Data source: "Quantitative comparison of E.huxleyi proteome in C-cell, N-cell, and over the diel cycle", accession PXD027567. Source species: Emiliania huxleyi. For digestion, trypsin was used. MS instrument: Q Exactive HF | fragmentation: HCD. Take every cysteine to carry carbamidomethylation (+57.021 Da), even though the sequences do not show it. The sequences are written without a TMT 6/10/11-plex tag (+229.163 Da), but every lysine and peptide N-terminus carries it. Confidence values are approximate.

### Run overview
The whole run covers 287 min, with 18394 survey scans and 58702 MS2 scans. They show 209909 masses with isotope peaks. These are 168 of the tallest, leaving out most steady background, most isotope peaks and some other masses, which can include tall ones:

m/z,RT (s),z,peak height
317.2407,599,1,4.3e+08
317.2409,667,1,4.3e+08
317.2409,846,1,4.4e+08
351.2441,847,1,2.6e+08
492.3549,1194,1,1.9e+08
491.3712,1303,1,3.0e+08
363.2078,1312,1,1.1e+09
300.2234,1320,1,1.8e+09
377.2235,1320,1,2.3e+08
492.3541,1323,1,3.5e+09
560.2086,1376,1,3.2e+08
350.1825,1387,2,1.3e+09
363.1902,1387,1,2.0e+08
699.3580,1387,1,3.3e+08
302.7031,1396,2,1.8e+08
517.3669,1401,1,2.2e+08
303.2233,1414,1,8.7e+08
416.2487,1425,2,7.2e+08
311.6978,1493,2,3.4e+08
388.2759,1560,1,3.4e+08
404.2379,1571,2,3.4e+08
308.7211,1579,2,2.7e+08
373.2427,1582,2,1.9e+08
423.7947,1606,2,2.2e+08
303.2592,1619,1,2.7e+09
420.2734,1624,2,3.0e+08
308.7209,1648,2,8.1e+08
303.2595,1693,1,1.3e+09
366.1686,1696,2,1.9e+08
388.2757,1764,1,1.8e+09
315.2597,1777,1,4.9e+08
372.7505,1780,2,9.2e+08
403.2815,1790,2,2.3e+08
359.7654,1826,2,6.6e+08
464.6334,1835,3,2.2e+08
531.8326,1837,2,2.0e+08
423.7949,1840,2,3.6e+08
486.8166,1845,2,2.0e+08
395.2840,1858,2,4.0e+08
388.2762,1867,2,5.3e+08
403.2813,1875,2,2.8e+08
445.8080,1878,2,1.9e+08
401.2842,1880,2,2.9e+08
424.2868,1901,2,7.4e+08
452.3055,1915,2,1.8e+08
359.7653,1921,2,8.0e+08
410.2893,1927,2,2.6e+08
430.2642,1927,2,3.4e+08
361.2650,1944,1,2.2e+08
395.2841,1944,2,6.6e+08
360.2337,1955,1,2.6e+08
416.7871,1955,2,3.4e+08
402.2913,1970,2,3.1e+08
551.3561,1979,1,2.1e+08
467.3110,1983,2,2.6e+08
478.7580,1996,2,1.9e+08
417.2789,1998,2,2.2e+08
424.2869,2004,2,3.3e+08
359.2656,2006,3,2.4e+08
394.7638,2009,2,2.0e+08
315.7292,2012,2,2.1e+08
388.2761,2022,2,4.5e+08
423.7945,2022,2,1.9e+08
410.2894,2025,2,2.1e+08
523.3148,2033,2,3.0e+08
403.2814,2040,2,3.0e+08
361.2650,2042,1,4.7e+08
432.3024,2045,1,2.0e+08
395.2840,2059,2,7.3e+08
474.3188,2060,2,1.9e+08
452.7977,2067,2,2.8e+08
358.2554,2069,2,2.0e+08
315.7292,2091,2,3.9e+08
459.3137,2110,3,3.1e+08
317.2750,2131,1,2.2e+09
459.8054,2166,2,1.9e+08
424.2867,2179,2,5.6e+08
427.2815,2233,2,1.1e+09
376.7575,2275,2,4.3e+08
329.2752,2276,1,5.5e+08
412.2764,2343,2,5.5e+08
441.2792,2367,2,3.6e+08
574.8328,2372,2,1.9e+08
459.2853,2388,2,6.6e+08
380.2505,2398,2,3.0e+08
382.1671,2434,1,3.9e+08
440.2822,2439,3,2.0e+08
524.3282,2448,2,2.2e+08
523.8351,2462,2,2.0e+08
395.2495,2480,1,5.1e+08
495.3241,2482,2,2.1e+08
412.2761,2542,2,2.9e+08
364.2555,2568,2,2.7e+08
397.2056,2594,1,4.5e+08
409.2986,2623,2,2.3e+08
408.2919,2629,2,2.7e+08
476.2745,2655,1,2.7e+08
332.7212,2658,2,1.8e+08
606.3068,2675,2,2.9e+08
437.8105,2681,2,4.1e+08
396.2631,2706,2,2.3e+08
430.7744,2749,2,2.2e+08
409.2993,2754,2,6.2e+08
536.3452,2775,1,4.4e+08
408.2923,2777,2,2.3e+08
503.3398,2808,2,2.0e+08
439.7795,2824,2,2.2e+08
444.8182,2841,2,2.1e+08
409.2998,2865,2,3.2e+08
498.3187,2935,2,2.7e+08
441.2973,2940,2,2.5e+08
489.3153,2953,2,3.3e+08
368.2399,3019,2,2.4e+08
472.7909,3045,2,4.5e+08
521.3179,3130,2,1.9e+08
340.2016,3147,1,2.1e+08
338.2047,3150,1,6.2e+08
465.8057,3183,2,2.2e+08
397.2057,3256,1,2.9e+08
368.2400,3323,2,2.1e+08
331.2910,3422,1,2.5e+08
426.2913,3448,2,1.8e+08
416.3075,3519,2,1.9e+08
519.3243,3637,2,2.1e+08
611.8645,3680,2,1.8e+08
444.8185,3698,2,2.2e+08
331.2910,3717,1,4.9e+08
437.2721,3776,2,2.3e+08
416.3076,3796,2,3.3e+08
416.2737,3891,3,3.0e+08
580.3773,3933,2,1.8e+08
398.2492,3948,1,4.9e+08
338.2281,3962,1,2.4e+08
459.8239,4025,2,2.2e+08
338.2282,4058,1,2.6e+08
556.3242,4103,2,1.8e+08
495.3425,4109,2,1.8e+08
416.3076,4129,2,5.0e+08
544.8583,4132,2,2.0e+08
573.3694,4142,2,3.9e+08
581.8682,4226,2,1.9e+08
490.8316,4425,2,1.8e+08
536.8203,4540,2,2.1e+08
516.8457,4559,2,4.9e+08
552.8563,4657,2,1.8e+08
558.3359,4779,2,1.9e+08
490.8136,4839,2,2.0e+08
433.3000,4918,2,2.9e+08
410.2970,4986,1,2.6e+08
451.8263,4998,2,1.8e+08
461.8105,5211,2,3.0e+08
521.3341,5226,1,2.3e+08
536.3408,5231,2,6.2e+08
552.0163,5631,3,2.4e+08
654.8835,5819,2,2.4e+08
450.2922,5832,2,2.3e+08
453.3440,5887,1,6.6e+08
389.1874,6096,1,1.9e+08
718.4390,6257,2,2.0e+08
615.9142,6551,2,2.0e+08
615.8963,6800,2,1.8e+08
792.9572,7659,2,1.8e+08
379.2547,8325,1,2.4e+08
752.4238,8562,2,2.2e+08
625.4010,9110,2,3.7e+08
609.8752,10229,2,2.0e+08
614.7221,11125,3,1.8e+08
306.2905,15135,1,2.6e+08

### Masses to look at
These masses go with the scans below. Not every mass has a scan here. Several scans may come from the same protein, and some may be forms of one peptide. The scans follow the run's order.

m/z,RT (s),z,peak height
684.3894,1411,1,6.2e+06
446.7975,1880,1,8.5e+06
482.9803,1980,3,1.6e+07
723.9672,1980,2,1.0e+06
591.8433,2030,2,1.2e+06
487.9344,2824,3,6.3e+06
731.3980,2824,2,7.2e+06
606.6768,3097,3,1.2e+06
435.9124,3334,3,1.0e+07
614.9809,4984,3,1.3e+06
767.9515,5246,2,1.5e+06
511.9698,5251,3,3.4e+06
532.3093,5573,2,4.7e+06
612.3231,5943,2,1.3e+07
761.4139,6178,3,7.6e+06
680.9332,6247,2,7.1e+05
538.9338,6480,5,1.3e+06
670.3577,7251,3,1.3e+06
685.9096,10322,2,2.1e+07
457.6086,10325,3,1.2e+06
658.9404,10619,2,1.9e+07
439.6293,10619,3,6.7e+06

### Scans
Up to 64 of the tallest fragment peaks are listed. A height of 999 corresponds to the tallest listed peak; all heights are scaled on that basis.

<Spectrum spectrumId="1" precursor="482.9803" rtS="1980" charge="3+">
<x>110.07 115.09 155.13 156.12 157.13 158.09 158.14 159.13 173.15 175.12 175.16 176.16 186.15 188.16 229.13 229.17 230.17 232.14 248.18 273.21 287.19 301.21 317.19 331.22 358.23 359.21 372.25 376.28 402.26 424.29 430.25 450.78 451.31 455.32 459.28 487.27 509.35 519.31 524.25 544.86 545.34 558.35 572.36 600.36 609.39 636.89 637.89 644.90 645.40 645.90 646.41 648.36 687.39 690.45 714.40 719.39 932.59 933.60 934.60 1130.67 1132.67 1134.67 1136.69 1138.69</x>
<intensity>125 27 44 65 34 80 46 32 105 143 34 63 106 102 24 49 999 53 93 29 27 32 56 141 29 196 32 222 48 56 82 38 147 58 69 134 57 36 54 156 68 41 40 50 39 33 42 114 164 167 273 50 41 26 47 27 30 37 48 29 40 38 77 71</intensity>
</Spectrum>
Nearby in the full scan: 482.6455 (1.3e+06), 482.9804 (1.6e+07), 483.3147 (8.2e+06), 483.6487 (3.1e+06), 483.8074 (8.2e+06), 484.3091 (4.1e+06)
Candidate sequences:
- EAGINKK | firm, 99%
Protein: 60S ribosomal protein L13 (RPL13, R1F7W5)
Matched peaks: whole tag 230.17, y1 376.28, b1 359.21, y6(2+) 544.86, a1 331.22, b3 487.27, b2 430.25, a3 459.28, y5(2+) 509.35, y3(2+) 424.29, b4 600.36, a2 402.26, b5 714.40, a4 572.36

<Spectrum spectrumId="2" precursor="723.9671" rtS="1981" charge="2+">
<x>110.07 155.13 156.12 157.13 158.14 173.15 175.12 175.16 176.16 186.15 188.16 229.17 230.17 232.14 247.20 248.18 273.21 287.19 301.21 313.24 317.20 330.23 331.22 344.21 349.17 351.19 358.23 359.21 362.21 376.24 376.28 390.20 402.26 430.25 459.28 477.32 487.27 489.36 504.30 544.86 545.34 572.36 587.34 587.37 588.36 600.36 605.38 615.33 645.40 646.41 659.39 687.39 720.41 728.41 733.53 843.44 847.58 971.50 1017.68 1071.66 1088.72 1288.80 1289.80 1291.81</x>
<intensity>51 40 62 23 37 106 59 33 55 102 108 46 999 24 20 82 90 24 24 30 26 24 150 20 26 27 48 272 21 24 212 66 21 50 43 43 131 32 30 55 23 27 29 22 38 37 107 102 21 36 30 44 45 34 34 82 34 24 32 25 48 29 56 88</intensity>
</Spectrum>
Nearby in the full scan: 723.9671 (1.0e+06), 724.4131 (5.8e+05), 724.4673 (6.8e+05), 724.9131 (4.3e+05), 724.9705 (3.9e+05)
The same neutral mass as scan 1, at another charge and at about the same time. Shared peaks include scan 1's b1, b2, b3, b4, y1 and y6(2+).
Candidate sequences:
- EAGINKK | firm, 99%
Protein: 60S ribosomal protein L13 (RPL13, R1F7W5)
Matched peaks: whole tag 230.17, b1 359.21, y1 376.28, a1 331.22, b3 487.27, y6(2+) 544.86, b2 430.25, y6 1088.72, a3 459.28, b4 600.36, y3 847.58, y2 733.53, y5 1017.68, a4 572.36, b6 1071.66, a2 402.26

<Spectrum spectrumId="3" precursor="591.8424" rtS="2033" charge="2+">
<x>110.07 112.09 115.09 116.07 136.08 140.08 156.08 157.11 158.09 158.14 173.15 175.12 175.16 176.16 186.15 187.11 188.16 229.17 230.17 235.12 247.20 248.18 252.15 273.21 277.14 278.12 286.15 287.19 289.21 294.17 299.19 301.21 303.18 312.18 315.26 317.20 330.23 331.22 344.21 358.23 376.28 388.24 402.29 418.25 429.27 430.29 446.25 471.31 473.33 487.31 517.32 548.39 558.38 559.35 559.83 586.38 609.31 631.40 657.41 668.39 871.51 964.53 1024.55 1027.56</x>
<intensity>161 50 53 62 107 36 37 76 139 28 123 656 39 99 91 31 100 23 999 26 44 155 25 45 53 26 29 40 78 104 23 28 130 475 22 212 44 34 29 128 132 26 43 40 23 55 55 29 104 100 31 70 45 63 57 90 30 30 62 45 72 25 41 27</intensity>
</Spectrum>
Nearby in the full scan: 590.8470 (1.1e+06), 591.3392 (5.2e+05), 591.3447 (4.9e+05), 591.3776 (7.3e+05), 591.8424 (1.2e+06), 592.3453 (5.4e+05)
Candidate sequences:
- SIGVAVDHR | fair, 80%
Protein: 60S ribosomal protein L13 (RPL13, R1F7W5), if the peptide is right
Matched peaks: whole tag 230.17, y1 175.12, y2 312.18, b1 317.20, Imm-H 110.07, y1-NH3 158.09, y2-H2O 294.17, b3 487.31, b4 586.38, a1 289.21, y1-H2O 157.11, b7 871.51, b5 657.41, b2 430.29, Imm-R-NH3 112.09, a4 558.38, a2 402.29

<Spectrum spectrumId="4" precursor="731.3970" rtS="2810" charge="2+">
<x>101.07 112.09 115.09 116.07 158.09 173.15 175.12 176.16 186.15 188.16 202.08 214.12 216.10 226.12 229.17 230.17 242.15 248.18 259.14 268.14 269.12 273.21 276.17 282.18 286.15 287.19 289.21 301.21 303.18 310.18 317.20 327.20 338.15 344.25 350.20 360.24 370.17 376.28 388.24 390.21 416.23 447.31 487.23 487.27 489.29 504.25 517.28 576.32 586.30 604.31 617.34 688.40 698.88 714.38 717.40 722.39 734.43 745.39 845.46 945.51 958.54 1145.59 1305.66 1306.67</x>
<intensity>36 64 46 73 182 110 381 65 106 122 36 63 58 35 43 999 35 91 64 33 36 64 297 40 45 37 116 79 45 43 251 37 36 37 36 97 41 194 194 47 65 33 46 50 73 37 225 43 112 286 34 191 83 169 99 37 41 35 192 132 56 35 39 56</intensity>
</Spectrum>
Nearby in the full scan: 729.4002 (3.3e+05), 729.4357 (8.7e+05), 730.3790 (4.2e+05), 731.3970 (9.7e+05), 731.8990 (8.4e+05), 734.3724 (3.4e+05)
Candidate sequences:
- SAESLQLNSQR | firm, 99%
Protein: 60S ribosomal protein L13 (RPL13, R1F7W5)
Matched peaks: whole tag 230.17, y1 175.12, b4 604.31, b1 317.20, b3 517.28, b2 388.24, b6 845.46, y1-NH3 158.09, y8 945.51, a1 289.21, b4-H2O 586.30, b5 717.40, a2 360.24, a3 489.29, Imm-R-NH3 112.09, internal SQ 216.10, b7 958.54, y3 390.21, y4-NH3 487.23, y2-NH3 286.15, y2 303.18, a4 576.32, precursor-H2O(2+) 722.39, y4 504.25, internal NS 202.08, Imm-Q 101.07, y10 1145.59, internal LQ 242.15, y6 745.39, y5 617.34

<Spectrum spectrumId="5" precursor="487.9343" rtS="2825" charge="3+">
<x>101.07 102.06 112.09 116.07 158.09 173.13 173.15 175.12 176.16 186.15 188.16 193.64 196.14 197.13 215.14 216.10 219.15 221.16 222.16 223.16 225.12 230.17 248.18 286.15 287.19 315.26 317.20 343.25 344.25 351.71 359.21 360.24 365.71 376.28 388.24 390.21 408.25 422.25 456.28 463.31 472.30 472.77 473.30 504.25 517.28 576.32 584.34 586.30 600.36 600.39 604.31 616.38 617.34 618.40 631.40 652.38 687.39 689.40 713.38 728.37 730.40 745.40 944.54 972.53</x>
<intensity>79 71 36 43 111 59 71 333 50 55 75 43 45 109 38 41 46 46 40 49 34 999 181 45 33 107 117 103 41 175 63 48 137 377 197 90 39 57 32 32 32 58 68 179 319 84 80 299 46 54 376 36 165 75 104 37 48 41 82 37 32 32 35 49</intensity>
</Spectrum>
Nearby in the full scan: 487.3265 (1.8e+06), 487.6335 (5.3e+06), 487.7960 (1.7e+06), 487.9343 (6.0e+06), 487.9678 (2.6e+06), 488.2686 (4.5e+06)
Same neutral mass as scan 4, in a different charge state and at about the same time. Recurring here: that scan's b2, b3, b4, y1, y3, y4, y5 and y6.
Candidate sequences:
- SAESLQLNSQR | firm, 99%
Protein: 60S ribosomal protein L13 (RPL13, R1F7W5)
Matched peaks: whole tag 230.17, b4 604.31, y1 175.12, b3 517.28, b4-H2O 586.30, b2 388.24, y4 504.25, y5 617.34, b1 317.20, y1-NH3 158.09, y3 390.21, a4 576.32, Imm-Q 101.07, Imm-E 102.06, a2 360.24, y2-NH3 286.15, y6-NH3 728.37, Imm-R-NH3 112.09, y6 745.40

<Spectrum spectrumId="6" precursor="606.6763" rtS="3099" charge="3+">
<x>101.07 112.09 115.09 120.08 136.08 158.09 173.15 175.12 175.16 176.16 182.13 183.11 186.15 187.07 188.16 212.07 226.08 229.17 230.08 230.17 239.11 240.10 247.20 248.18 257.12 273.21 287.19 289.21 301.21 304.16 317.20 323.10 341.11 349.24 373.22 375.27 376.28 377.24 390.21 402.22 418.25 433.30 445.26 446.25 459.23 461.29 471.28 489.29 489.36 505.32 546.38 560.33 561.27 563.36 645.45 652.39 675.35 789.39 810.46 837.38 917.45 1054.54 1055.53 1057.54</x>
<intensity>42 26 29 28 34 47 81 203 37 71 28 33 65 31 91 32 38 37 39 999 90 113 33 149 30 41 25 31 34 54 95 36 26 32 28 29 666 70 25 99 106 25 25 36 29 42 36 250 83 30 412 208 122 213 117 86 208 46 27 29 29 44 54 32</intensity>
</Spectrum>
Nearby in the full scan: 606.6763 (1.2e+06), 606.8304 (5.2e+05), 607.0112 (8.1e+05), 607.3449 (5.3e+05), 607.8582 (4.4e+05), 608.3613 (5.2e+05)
Candidate sequences:
- STAADNQQQVGIK | firm, 99%
Protein: Heat shock protein 70 (EHUX00137_LOCUS36854, A0A7S3TEA1)
Matched peaks: whole tag 230.17, y1 376.28, y3 546.38, b3 489.29, b5 675.35, b4 560.33, y4 645.45, b2 418.25, b1 317.20, y2 489.36, b6 789.39, a3 461.29, Imm-Q 101.07, b3-H2O 471.28, a1 289.21, b7 917.45

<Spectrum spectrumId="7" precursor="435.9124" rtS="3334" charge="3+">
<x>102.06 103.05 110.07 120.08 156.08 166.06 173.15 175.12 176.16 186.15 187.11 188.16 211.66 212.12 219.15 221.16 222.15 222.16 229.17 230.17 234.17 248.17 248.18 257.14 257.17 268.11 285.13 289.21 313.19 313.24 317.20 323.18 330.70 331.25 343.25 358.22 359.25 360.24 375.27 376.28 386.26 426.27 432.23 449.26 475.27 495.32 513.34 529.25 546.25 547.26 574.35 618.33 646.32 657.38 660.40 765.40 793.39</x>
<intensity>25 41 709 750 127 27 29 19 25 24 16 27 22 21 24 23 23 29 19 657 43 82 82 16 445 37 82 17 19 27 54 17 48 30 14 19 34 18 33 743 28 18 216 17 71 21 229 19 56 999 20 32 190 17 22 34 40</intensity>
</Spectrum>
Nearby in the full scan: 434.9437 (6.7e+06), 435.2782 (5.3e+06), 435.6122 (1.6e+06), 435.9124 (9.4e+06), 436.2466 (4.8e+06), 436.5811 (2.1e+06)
Candidate sequences:
- SDDVFHK | firm, 99%
Protein: 60S ribosomal protein L13 (RPL13, R1F7W5)
Matched peaks: b3 547.26, Imm-F 120.08, y1 376.28, Imm-H 110.07, whole tag 230.17, y2(2+) 257.17, y2 513.34, b2 432.23, b4 646.32, internal FH 285.13, b1 317.20, y3(2+) 330.70, b5 793.39, y1-NH3 359.25, a5 765.40, a4 618.33, y3 660.40, y2-H2O 495.32, b3-H2O 529.25, a1 289.21, internal FH-CO 257.14

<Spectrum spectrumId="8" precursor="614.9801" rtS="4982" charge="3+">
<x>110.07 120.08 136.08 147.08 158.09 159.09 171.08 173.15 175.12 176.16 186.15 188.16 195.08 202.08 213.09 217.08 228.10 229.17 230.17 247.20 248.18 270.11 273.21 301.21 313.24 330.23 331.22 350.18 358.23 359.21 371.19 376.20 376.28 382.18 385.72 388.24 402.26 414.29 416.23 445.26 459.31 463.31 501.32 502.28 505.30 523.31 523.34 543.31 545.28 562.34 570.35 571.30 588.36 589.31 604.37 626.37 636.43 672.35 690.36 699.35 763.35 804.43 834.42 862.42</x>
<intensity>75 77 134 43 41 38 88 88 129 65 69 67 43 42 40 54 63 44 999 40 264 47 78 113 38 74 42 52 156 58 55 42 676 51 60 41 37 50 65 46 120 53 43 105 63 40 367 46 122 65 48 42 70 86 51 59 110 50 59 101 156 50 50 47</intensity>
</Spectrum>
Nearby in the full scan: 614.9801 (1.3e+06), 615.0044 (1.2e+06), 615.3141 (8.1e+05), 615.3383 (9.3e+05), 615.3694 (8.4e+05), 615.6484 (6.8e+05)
Candidate sequences:
- GEEAM(ox)VITDEM(ox)K | fair, 70%
Protein: 60S ribosomal protein L13 (RPL13, R1F7W5), if the peptide is right
Matched peaks: whole tag 230.17, y1 376.28, b5 763.35, b3 545.28, y2-CH4SO 459.31, b5-CH4SO 699.35, y3-CH4SO 588.36, b2 416.23, y2-H2O 505.30, y5-CH4SO 804.43, b6 862.42, a2 388.24, y2 523.31

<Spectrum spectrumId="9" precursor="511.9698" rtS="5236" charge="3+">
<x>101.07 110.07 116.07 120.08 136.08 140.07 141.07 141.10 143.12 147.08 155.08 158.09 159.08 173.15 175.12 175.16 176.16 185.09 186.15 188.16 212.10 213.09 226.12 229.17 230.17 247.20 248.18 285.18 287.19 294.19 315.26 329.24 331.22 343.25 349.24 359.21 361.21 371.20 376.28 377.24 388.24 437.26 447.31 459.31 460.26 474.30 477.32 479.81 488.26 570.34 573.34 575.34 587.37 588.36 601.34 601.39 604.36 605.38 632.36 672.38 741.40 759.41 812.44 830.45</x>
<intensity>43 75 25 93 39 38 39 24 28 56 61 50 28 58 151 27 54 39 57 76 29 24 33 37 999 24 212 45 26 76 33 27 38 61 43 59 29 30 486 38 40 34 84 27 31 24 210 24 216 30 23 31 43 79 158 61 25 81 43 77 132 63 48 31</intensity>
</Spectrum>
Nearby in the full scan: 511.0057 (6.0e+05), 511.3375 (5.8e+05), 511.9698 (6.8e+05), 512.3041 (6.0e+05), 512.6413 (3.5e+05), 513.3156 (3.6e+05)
Candidate sequences:
- EEIASAVQTK | firm, 99%
Protein: 60S ribosomal protein L13 (RPL13, R1F7W5)
Matched peaks: whole tag 230.17, y1 376.28, b2 488.26, y2 477.32, b3 601.34, b5-H2O 741.40, y3 605.38, b4 672.38, y3-H2O(2+) 294.19, b5 759.41, b1 359.21, b6-H2O 812.44, y3-H2O 587.37, Imm-Q 101.07, a1 331.22, b6 830.45, a2 460.26, y2-H2O 459.31, a3 573.34

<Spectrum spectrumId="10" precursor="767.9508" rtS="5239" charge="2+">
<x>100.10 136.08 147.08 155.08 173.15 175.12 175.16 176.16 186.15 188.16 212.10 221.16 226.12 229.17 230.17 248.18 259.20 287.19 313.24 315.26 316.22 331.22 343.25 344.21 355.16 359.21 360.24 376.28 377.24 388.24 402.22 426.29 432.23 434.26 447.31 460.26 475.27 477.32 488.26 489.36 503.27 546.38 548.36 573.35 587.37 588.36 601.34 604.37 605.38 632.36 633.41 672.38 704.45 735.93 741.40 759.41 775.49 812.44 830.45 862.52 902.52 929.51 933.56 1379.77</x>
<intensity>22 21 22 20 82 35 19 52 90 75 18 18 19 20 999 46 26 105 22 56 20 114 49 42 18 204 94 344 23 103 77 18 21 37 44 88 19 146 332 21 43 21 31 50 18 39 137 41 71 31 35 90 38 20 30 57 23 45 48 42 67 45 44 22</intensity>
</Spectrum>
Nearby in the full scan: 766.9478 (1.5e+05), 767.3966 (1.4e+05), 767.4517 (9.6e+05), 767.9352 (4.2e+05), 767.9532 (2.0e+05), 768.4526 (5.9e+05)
Candidate sequences:
- EEIASAVQTK selected as M+1 | firm, 99%
Protein: 60S ribosomal protein L13 (RPL13, R1F7W5)
Matched peaks: whole tag 230.17, y1 376.28, b2 488.26, b1 359.21, y2 477.32, b3 601.34, a1 331.22, b4 672.38, a2 460.26, y3 605.38, b5 759.41, a3 573.35, b6 830.45, b7 929.51, b6-H2O 812.44, y7 933.56, y6 862.52, y4 704.45, b5-H2O 741.40, y5 775.49, y3-H2O 587.37

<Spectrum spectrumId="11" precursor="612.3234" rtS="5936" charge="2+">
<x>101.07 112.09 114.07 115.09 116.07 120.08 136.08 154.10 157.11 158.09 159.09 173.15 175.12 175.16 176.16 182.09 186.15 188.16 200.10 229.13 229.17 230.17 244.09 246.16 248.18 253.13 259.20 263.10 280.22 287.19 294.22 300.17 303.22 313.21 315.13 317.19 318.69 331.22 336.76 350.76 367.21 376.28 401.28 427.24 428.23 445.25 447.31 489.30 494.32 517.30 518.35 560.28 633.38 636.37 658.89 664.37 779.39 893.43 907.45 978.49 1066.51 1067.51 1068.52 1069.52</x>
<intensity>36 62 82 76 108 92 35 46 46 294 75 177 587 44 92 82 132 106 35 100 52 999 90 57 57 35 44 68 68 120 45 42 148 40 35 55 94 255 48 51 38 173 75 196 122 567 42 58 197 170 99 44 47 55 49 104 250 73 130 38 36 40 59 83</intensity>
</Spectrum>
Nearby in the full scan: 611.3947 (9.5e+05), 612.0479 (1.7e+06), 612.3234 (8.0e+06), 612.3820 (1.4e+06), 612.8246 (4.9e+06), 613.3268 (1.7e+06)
Candidate sequences:
- TWFDQAAR | firm, 99%
Protein: 60S ribosomal protein L13 (RPL13, R1F7W5)
Matched peaks: whole tag 230.17, y1 175.12, y4 445.25, y1-NH3 158.09, b1 331.22, b4 779.39, y4-H2O 427.24, b2 517.30, a1 303.22, b5 907.45, y4-NH3 428.23, b3 664.37, y2-NH3 229.13, Imm-F 120.08, internal DQ 244.09, Imm-W 159.09, y7 893.43, internal FD 263.10, Imm-R-NH3 112.09, a2 489.30, y2 246.16, a3 636.37, y3 317.19, y1-H2O 157.11, y5 560.28, y3-NH3 300.17, b6 978.49, Imm-Q 101.07, internal DQA 315.13, internal QA 200.10

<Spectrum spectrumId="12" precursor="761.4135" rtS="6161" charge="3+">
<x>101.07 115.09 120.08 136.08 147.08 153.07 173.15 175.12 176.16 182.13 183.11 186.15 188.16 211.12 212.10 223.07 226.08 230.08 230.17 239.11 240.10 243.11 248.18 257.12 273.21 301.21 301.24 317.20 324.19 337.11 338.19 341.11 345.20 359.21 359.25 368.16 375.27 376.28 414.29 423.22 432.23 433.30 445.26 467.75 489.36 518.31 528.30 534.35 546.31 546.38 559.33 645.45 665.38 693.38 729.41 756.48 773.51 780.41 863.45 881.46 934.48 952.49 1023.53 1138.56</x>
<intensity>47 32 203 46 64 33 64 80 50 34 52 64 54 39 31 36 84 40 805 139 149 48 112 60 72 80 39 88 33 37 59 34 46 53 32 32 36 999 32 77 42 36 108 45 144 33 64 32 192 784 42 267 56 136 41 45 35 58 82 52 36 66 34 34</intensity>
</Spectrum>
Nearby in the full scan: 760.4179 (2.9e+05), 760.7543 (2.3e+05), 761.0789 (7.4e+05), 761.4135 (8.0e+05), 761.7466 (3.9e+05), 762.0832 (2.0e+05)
Candidate sequences:
- SQTFSTAADNQQQVGIK selected as M+1 | firm, 99%
Protein: Heat shock protein 70 (EHUX00137_LOCUS36854, A0A7S3TEA1)
Matched peaks: y1 376.28, whole tag 230.17, y3 546.38, y4 645.45, Imm-F 120.08, b3 546.31, y2 489.36, b4 693.38, b2 445.26, b1 317.20, b6-H2O 863.45, b7 952.49, b3-H2O 528.30, internal QQ 257.12, b5 780.41, a4 665.38, b6 881.46, internal NQ 243.11, Imm-Q 101.07, y5-NH3 756.48, internal DN 230.08, b7-H2O 934.48, y5 773.51, b9 1138.56, b8 1023.53, a3 518.31, y1-NH3 359.25

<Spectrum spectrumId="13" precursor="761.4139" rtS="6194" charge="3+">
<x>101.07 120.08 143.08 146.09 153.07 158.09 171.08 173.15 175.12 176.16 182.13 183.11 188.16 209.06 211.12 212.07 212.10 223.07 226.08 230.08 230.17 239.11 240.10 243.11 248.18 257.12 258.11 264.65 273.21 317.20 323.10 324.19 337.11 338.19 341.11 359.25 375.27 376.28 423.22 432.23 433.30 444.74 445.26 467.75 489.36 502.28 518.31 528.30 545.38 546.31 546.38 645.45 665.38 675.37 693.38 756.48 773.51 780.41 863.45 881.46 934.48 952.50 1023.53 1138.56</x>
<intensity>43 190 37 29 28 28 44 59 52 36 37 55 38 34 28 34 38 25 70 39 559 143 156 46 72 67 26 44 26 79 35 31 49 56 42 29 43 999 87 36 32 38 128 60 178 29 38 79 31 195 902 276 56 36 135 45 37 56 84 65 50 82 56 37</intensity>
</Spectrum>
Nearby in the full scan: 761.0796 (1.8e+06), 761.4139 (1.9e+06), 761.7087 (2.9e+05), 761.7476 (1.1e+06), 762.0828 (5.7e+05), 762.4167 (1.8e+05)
Candidate sequences:
- SQTFSTAADNQQQVGIK selected as M+1 | firm, 99%
Protein: Heat shock protein 70 (EHUX00137_LOCUS36854, A0A7S3TEA1)
Matched peaks: y1 376.28, y3 546.38, whole tag 230.17, y4 645.45, b3 546.31, Imm-F 120.08, y2 489.36, b4 693.38, b2 445.26, b6-H2O 863.45, b7 952.50, b1 317.20, b3-H2O 528.30, internal QQ 257.12, b6 881.46, a4 665.38, b8 1023.53, b5 780.41, b7-H2O 934.48, internal NQ 243.11, y5-NH3 756.48, Imm-Q 101.07, internal DN 230.08, a3 518.31, y5 773.51, internal AA 143.08, b9 1138.56, b4-H2O 675.37, y1-NH3 359.25, internal AAD 258.11

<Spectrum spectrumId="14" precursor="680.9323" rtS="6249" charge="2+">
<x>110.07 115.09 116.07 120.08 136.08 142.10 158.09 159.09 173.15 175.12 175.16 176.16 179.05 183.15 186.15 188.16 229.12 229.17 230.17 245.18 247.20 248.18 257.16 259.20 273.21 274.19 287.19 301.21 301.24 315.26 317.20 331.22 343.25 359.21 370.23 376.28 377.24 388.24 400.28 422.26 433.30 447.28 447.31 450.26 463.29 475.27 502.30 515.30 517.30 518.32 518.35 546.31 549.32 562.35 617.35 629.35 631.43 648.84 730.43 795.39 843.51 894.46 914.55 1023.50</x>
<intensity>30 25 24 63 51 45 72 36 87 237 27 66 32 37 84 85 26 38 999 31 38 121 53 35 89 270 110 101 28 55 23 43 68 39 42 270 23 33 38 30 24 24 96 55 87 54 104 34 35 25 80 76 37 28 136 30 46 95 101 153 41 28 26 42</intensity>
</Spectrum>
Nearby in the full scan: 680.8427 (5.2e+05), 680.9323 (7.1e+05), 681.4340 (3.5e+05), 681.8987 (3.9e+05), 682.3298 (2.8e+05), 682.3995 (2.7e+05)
Candidate sequences:
- ASSAALLAAK | firm, 99%
Protein: Uncharacterized protein (EMIHUDRAFT_462243, R1DSF9)
Matched peaks: whole tag 230.17, y1 376.28, b5 617.35, b6 730.43, b1 301.21, y2 447.31, a1 273.21, y3 518.35, b4 546.31, b3 475.27, y4 631.43, b2-H2O 370.23, b7 843.51, b2 388.24, b8 914.55, a4 518.32, a3 447.28

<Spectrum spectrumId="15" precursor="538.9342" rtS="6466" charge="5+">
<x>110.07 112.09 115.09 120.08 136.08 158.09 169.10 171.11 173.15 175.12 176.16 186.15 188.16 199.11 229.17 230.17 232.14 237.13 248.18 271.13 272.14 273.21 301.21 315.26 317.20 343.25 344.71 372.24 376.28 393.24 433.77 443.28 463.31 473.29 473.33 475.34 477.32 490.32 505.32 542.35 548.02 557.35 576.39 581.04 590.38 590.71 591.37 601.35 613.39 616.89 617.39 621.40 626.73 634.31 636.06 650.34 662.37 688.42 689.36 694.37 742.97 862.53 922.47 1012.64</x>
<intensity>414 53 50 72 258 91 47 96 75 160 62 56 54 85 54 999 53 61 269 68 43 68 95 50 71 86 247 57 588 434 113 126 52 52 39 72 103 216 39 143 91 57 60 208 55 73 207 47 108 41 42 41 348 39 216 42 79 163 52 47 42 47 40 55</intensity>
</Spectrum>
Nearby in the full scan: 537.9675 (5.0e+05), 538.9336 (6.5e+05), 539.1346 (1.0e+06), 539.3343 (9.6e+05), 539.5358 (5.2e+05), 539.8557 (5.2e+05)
Candidate sequences:
- AAAVAPRPVGLLRPAVHPPTNK | firm, 99%
Protein: 60S ribosomal protein L13 (RPL13, R1F7W5)
Matched peaks: whole tag 230.17, y1 376.28, y5(2+) 393.24, Imm-H 110.07, y4(2+) 344.71, y2 490.32, b17(3+) 636.06, y3 591.37, y4 688.42, b4 542.35, b3 443.28, b7(2+) 433.77, b5 613.39, internal AV 171.11, b1 301.21, internal PT 199.11, b16(3+) 13C 590.71, a1 273.21, internal VH 237.13, b2 372.24, b15(3+) 557.35, b16(3+) 590.38, Imm-R-NH3 112.09, y2-NH3 473.29, internal AP 169.10, b11(2+) 13C 617.39, b13-NH3(2+) 742.97, b11(2+) 616.89

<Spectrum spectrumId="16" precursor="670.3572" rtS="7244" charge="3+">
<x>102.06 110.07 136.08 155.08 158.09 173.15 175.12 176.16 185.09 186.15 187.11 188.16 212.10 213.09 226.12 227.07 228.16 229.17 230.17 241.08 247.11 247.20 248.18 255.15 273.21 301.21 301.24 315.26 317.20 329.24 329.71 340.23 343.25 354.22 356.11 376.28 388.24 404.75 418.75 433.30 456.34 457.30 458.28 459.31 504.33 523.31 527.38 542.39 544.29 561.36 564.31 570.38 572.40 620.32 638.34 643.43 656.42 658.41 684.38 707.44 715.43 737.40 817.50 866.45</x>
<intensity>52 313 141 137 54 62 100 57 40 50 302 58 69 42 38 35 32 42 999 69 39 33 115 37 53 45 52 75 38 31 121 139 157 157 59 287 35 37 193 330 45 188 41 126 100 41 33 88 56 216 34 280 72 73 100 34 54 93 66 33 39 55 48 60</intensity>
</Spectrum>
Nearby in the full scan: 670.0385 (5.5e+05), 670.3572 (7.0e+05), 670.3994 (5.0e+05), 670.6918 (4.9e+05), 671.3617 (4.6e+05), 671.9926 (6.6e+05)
Candidate sequences:
- ASYSVEEDALGPGAGK | firm, 99%
Protein: RRM domain-containing protein (EHUX00137_LOCUS2186, A0A7S3RHE8)
Matched peaks: whole tag 230.17, y2 433.30, y1 376.28, y4 561.36, Imm-Y 136.08, y5(2+) 329.71, y3 504.33, b4 638.34, y5 658.41, b4-H2O 620.32, internal GPG 212.10, b6 866.45, b5 737.40, a1 273.21, Imm-E 102.06, b1 301.21, a3 523.31, y6 715.43, internal PGA 226.12, b2 388.24

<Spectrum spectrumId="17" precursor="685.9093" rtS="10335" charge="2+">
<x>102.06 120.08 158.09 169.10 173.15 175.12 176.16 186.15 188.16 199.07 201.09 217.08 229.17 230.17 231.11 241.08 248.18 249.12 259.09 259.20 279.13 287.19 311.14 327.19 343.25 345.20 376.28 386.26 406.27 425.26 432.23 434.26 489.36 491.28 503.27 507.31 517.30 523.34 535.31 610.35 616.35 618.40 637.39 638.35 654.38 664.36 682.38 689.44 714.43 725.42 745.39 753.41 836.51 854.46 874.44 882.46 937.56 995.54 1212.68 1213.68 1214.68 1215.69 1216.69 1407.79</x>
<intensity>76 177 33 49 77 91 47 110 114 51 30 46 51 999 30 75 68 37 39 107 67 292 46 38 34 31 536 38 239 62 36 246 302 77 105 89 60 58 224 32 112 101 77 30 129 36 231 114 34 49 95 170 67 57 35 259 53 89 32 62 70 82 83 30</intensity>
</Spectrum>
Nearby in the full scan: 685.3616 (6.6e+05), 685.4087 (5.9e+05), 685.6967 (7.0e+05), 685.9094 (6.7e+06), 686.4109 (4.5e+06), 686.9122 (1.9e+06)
Candidate sequences:
- GFTFAELK | firm, 99%
Protein: 60S ribosomal protein L13 (RPL13, R1F7W5)
Matched peaks: whole tag 230.17, y1 376.28, y2 489.36, b1 287.19, b6 882.46, b2 434.26, a2 406.27, b4 682.38, b3 535.31, Imm-F 120.08, b5 753.41, a4 654.38, y4 689.44, a1 259.20, y3 618.40, b7 995.54, a3 507.31, Imm-E 102.06, y5 836.51, b3-H2O 517.30, a6 854.46, y6 937.56, a5 725.42, internal FT 249.12, b4-H2O 664.36, internal AE 201.09, internal FT-H2O 231.11

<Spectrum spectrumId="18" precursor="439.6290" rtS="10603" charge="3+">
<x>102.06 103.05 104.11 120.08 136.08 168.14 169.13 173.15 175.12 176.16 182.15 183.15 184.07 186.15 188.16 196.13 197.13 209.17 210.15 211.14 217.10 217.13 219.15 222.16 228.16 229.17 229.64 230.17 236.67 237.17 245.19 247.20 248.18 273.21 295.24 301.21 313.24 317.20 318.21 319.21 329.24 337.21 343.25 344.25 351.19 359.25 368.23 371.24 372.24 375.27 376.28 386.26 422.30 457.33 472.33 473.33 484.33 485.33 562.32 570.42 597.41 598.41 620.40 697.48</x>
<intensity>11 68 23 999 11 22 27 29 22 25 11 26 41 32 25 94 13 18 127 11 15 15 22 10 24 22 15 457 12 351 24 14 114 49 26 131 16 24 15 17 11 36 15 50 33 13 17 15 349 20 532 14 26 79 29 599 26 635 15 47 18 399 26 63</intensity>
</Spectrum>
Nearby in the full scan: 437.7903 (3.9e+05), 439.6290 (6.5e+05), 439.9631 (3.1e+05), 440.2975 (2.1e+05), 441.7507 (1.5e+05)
Candidate sequences:
- AALIVFPK | firm, 99%
Protein: 60S ribosomal protein L13 (RPL13, R1F7W5)
Matched peaks: Imm-F 120.08, b3 485.33, y2 473.33, y1 376.28, whole tag 230.17, b4 598.41, y2(2+) 237.17, b2 372.24, b1 301.21, a3 457.33, b5 697.48, a2 344.25, a1 273.21, a4 570.42, y3 620.40, y1-NH3 359.25

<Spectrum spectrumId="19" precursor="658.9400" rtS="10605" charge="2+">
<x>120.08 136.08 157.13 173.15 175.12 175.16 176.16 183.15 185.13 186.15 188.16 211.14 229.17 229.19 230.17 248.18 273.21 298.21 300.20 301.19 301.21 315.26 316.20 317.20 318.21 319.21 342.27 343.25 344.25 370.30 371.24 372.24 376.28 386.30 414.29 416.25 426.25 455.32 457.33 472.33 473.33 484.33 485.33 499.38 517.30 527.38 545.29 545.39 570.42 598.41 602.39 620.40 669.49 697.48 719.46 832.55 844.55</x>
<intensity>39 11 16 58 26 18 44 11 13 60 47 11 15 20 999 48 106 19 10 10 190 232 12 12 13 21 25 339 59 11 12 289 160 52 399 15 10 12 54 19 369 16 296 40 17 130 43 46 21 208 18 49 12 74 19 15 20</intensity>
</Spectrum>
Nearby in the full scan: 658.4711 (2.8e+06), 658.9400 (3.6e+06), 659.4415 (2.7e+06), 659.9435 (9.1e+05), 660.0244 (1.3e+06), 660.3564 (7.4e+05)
Same neutral mass as scan 18, at another charge and at about the same time. Recurring here: that scan's b1, b2, b3, b4, b5, y1, y2 and y3.
Candidate sequences:
- AALIVFPK | firm, 99%
Protein: 60S ribosomal protein L13 (RPL13, R1F7W5)
Matched peaks: whole tag 230.17, y2 473.33, b3 485.33, b2 372.24, b4 598.41, b1 301.21, y1 376.28, a1 273.21, b5 697.48, a2 344.25, a3 457.33, y3 620.40, Imm-F 120.08, a4 570.42, b6 844.55, y4 719.46, internal ALI 298.21, y3-H2O 602.39, y5 832.55, y2-H2O 455.32, a5 669.49

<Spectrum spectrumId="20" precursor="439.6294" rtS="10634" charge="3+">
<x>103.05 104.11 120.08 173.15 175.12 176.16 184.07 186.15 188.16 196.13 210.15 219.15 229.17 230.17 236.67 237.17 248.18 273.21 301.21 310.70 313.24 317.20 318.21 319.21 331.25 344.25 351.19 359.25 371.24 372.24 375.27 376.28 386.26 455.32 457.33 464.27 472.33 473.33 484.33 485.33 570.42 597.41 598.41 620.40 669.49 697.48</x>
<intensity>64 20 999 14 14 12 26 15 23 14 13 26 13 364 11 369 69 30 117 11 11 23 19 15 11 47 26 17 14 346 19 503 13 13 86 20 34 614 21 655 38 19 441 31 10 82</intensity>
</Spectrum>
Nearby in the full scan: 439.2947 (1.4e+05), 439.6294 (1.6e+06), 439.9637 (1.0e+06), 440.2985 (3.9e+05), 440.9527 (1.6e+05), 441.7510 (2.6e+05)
The same neutral mass as scan 19, at another charge and at about the same time. The peaks in common include scan 19's b1, b2, b3, b4, b5, y1, y2 and y3.
Candidate sequences:
- AALIVFPK | firm, 99%
Protein: 60S ribosomal protein L13 (RPL13, R1F7W5)
Matched peaks: Imm-F 120.08, b3 485.33, y2 473.33, y1 376.28, b4 598.41, y2(2+) 237.17, whole tag 230.17, b2 372.24, b1 301.21, a3 457.33, b5 697.48, a2 344.25, a4 570.42, y3 620.40, a1 273.21, y1-NH3 359.25, y2-H2O 455.32, y3(2+) 310.70, a5 669.49

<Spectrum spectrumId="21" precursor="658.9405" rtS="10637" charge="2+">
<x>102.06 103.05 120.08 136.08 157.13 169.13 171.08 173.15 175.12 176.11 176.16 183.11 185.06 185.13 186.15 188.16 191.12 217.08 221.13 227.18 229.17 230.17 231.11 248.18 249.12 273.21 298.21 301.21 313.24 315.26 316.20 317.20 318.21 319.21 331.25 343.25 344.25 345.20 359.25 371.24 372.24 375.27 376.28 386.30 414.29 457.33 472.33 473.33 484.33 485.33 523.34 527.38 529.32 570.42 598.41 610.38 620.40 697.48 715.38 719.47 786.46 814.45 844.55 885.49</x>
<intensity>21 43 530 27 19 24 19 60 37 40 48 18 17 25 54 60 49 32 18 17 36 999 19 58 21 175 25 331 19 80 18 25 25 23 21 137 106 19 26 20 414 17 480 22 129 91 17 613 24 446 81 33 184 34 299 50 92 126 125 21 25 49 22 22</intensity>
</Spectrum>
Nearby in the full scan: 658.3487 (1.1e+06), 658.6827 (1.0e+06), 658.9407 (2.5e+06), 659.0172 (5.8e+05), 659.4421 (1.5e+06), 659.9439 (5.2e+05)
Same neutral mass as scan 20, at another charge and at about the same time. Shared peaks include that scan's b1, b2, b3, b4, b5, y1, y2 and y3.
Candidate sequences:
- AALIVFPK | firm, 99%
Protein: 60S ribosomal protein L13 (RPL13, R1F7W5)
Matched peaks: whole tag 230.17, y2 473.33, Imm-F 120.08, y1 376.28, b3 485.33, b2 372.24, b1 301.21, b4 598.41, a1 273.21, b5 697.48, a2 344.25, y3 620.40, a3 457.33, a4 570.42, y1-NH3 359.25, internal AL 185.13, internal ALI 298.21, b6 844.55, y4 719.47, internal AL-CO 157.13, internal LI 227.18

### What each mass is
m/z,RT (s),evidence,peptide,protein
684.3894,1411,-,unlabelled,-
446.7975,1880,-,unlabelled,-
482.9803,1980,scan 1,EAGINKK,RPL13
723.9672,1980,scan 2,EAGINKK,RPL13
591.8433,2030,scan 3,SIGVAVDHR (uncertain),"RPL13, if the peptide is right"
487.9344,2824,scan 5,SAESLQLNSQR,RPL13
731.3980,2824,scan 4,SAESLQLNSQR,RPL13
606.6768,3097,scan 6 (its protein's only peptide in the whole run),STAADNQQQVGIK,Heat shock protein 70 (A0A7S3TEA1) (rests on one peptide)
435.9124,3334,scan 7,SDDVFHK,RPL13
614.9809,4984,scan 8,GEEAM(ox)VITDEM(ox)K (uncertain),"RPL13, if the peptide is right"
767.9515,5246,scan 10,EEIASAVQTK selected as M+1,RPL13
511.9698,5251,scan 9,EEIASAVQTK,RPL13
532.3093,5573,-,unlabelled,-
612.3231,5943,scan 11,TWFDQAAR,RPL13
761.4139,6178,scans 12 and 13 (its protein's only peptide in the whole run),SQTFSTAADNQQQVGIK selected as M+1,Heat shock protein 70 (A0A7S3TEA1) (rests on one peptide)
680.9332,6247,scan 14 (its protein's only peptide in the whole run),ASSAALLAAK,Uncharacterized protein (R1DSF9) (rests on one peptide)
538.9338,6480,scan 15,AAAVAPRPVGLLRPAVHPPTNK,RPL13
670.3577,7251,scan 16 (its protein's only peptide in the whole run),ASYSVEEDALGPGAGK,RRM domain-containing protein (A0A7S3RHE8) (rests on one peptide)
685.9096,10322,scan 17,GFTFAELK,RPL13
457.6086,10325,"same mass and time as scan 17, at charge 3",GFTFAELK,RPL13
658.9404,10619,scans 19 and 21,AALIVFPK,RPL13
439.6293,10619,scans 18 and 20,AALIVFPK,RPL13

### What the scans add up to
- Scans 1, 2, 4, 5, 7, 9, 10, 11, 15, 17, 18, 19, 20 and 21: 8 peptides of 60S ribosomal protein L13 (RPL13, R1F7W5). These scans cover residues 24-31, 43-64, 74-88, 105-115, 121-128, 141-150 and 175-181 of its 191 residues. Scans 3 and 8 may belong here too.
- Scans 6, 12 and 13: 2 peptides of Heat shock protein 70 (EHUX00137_LOCUS36854, A0A7S3TEA1). These scans cover residues 21-37 of its 109 residues.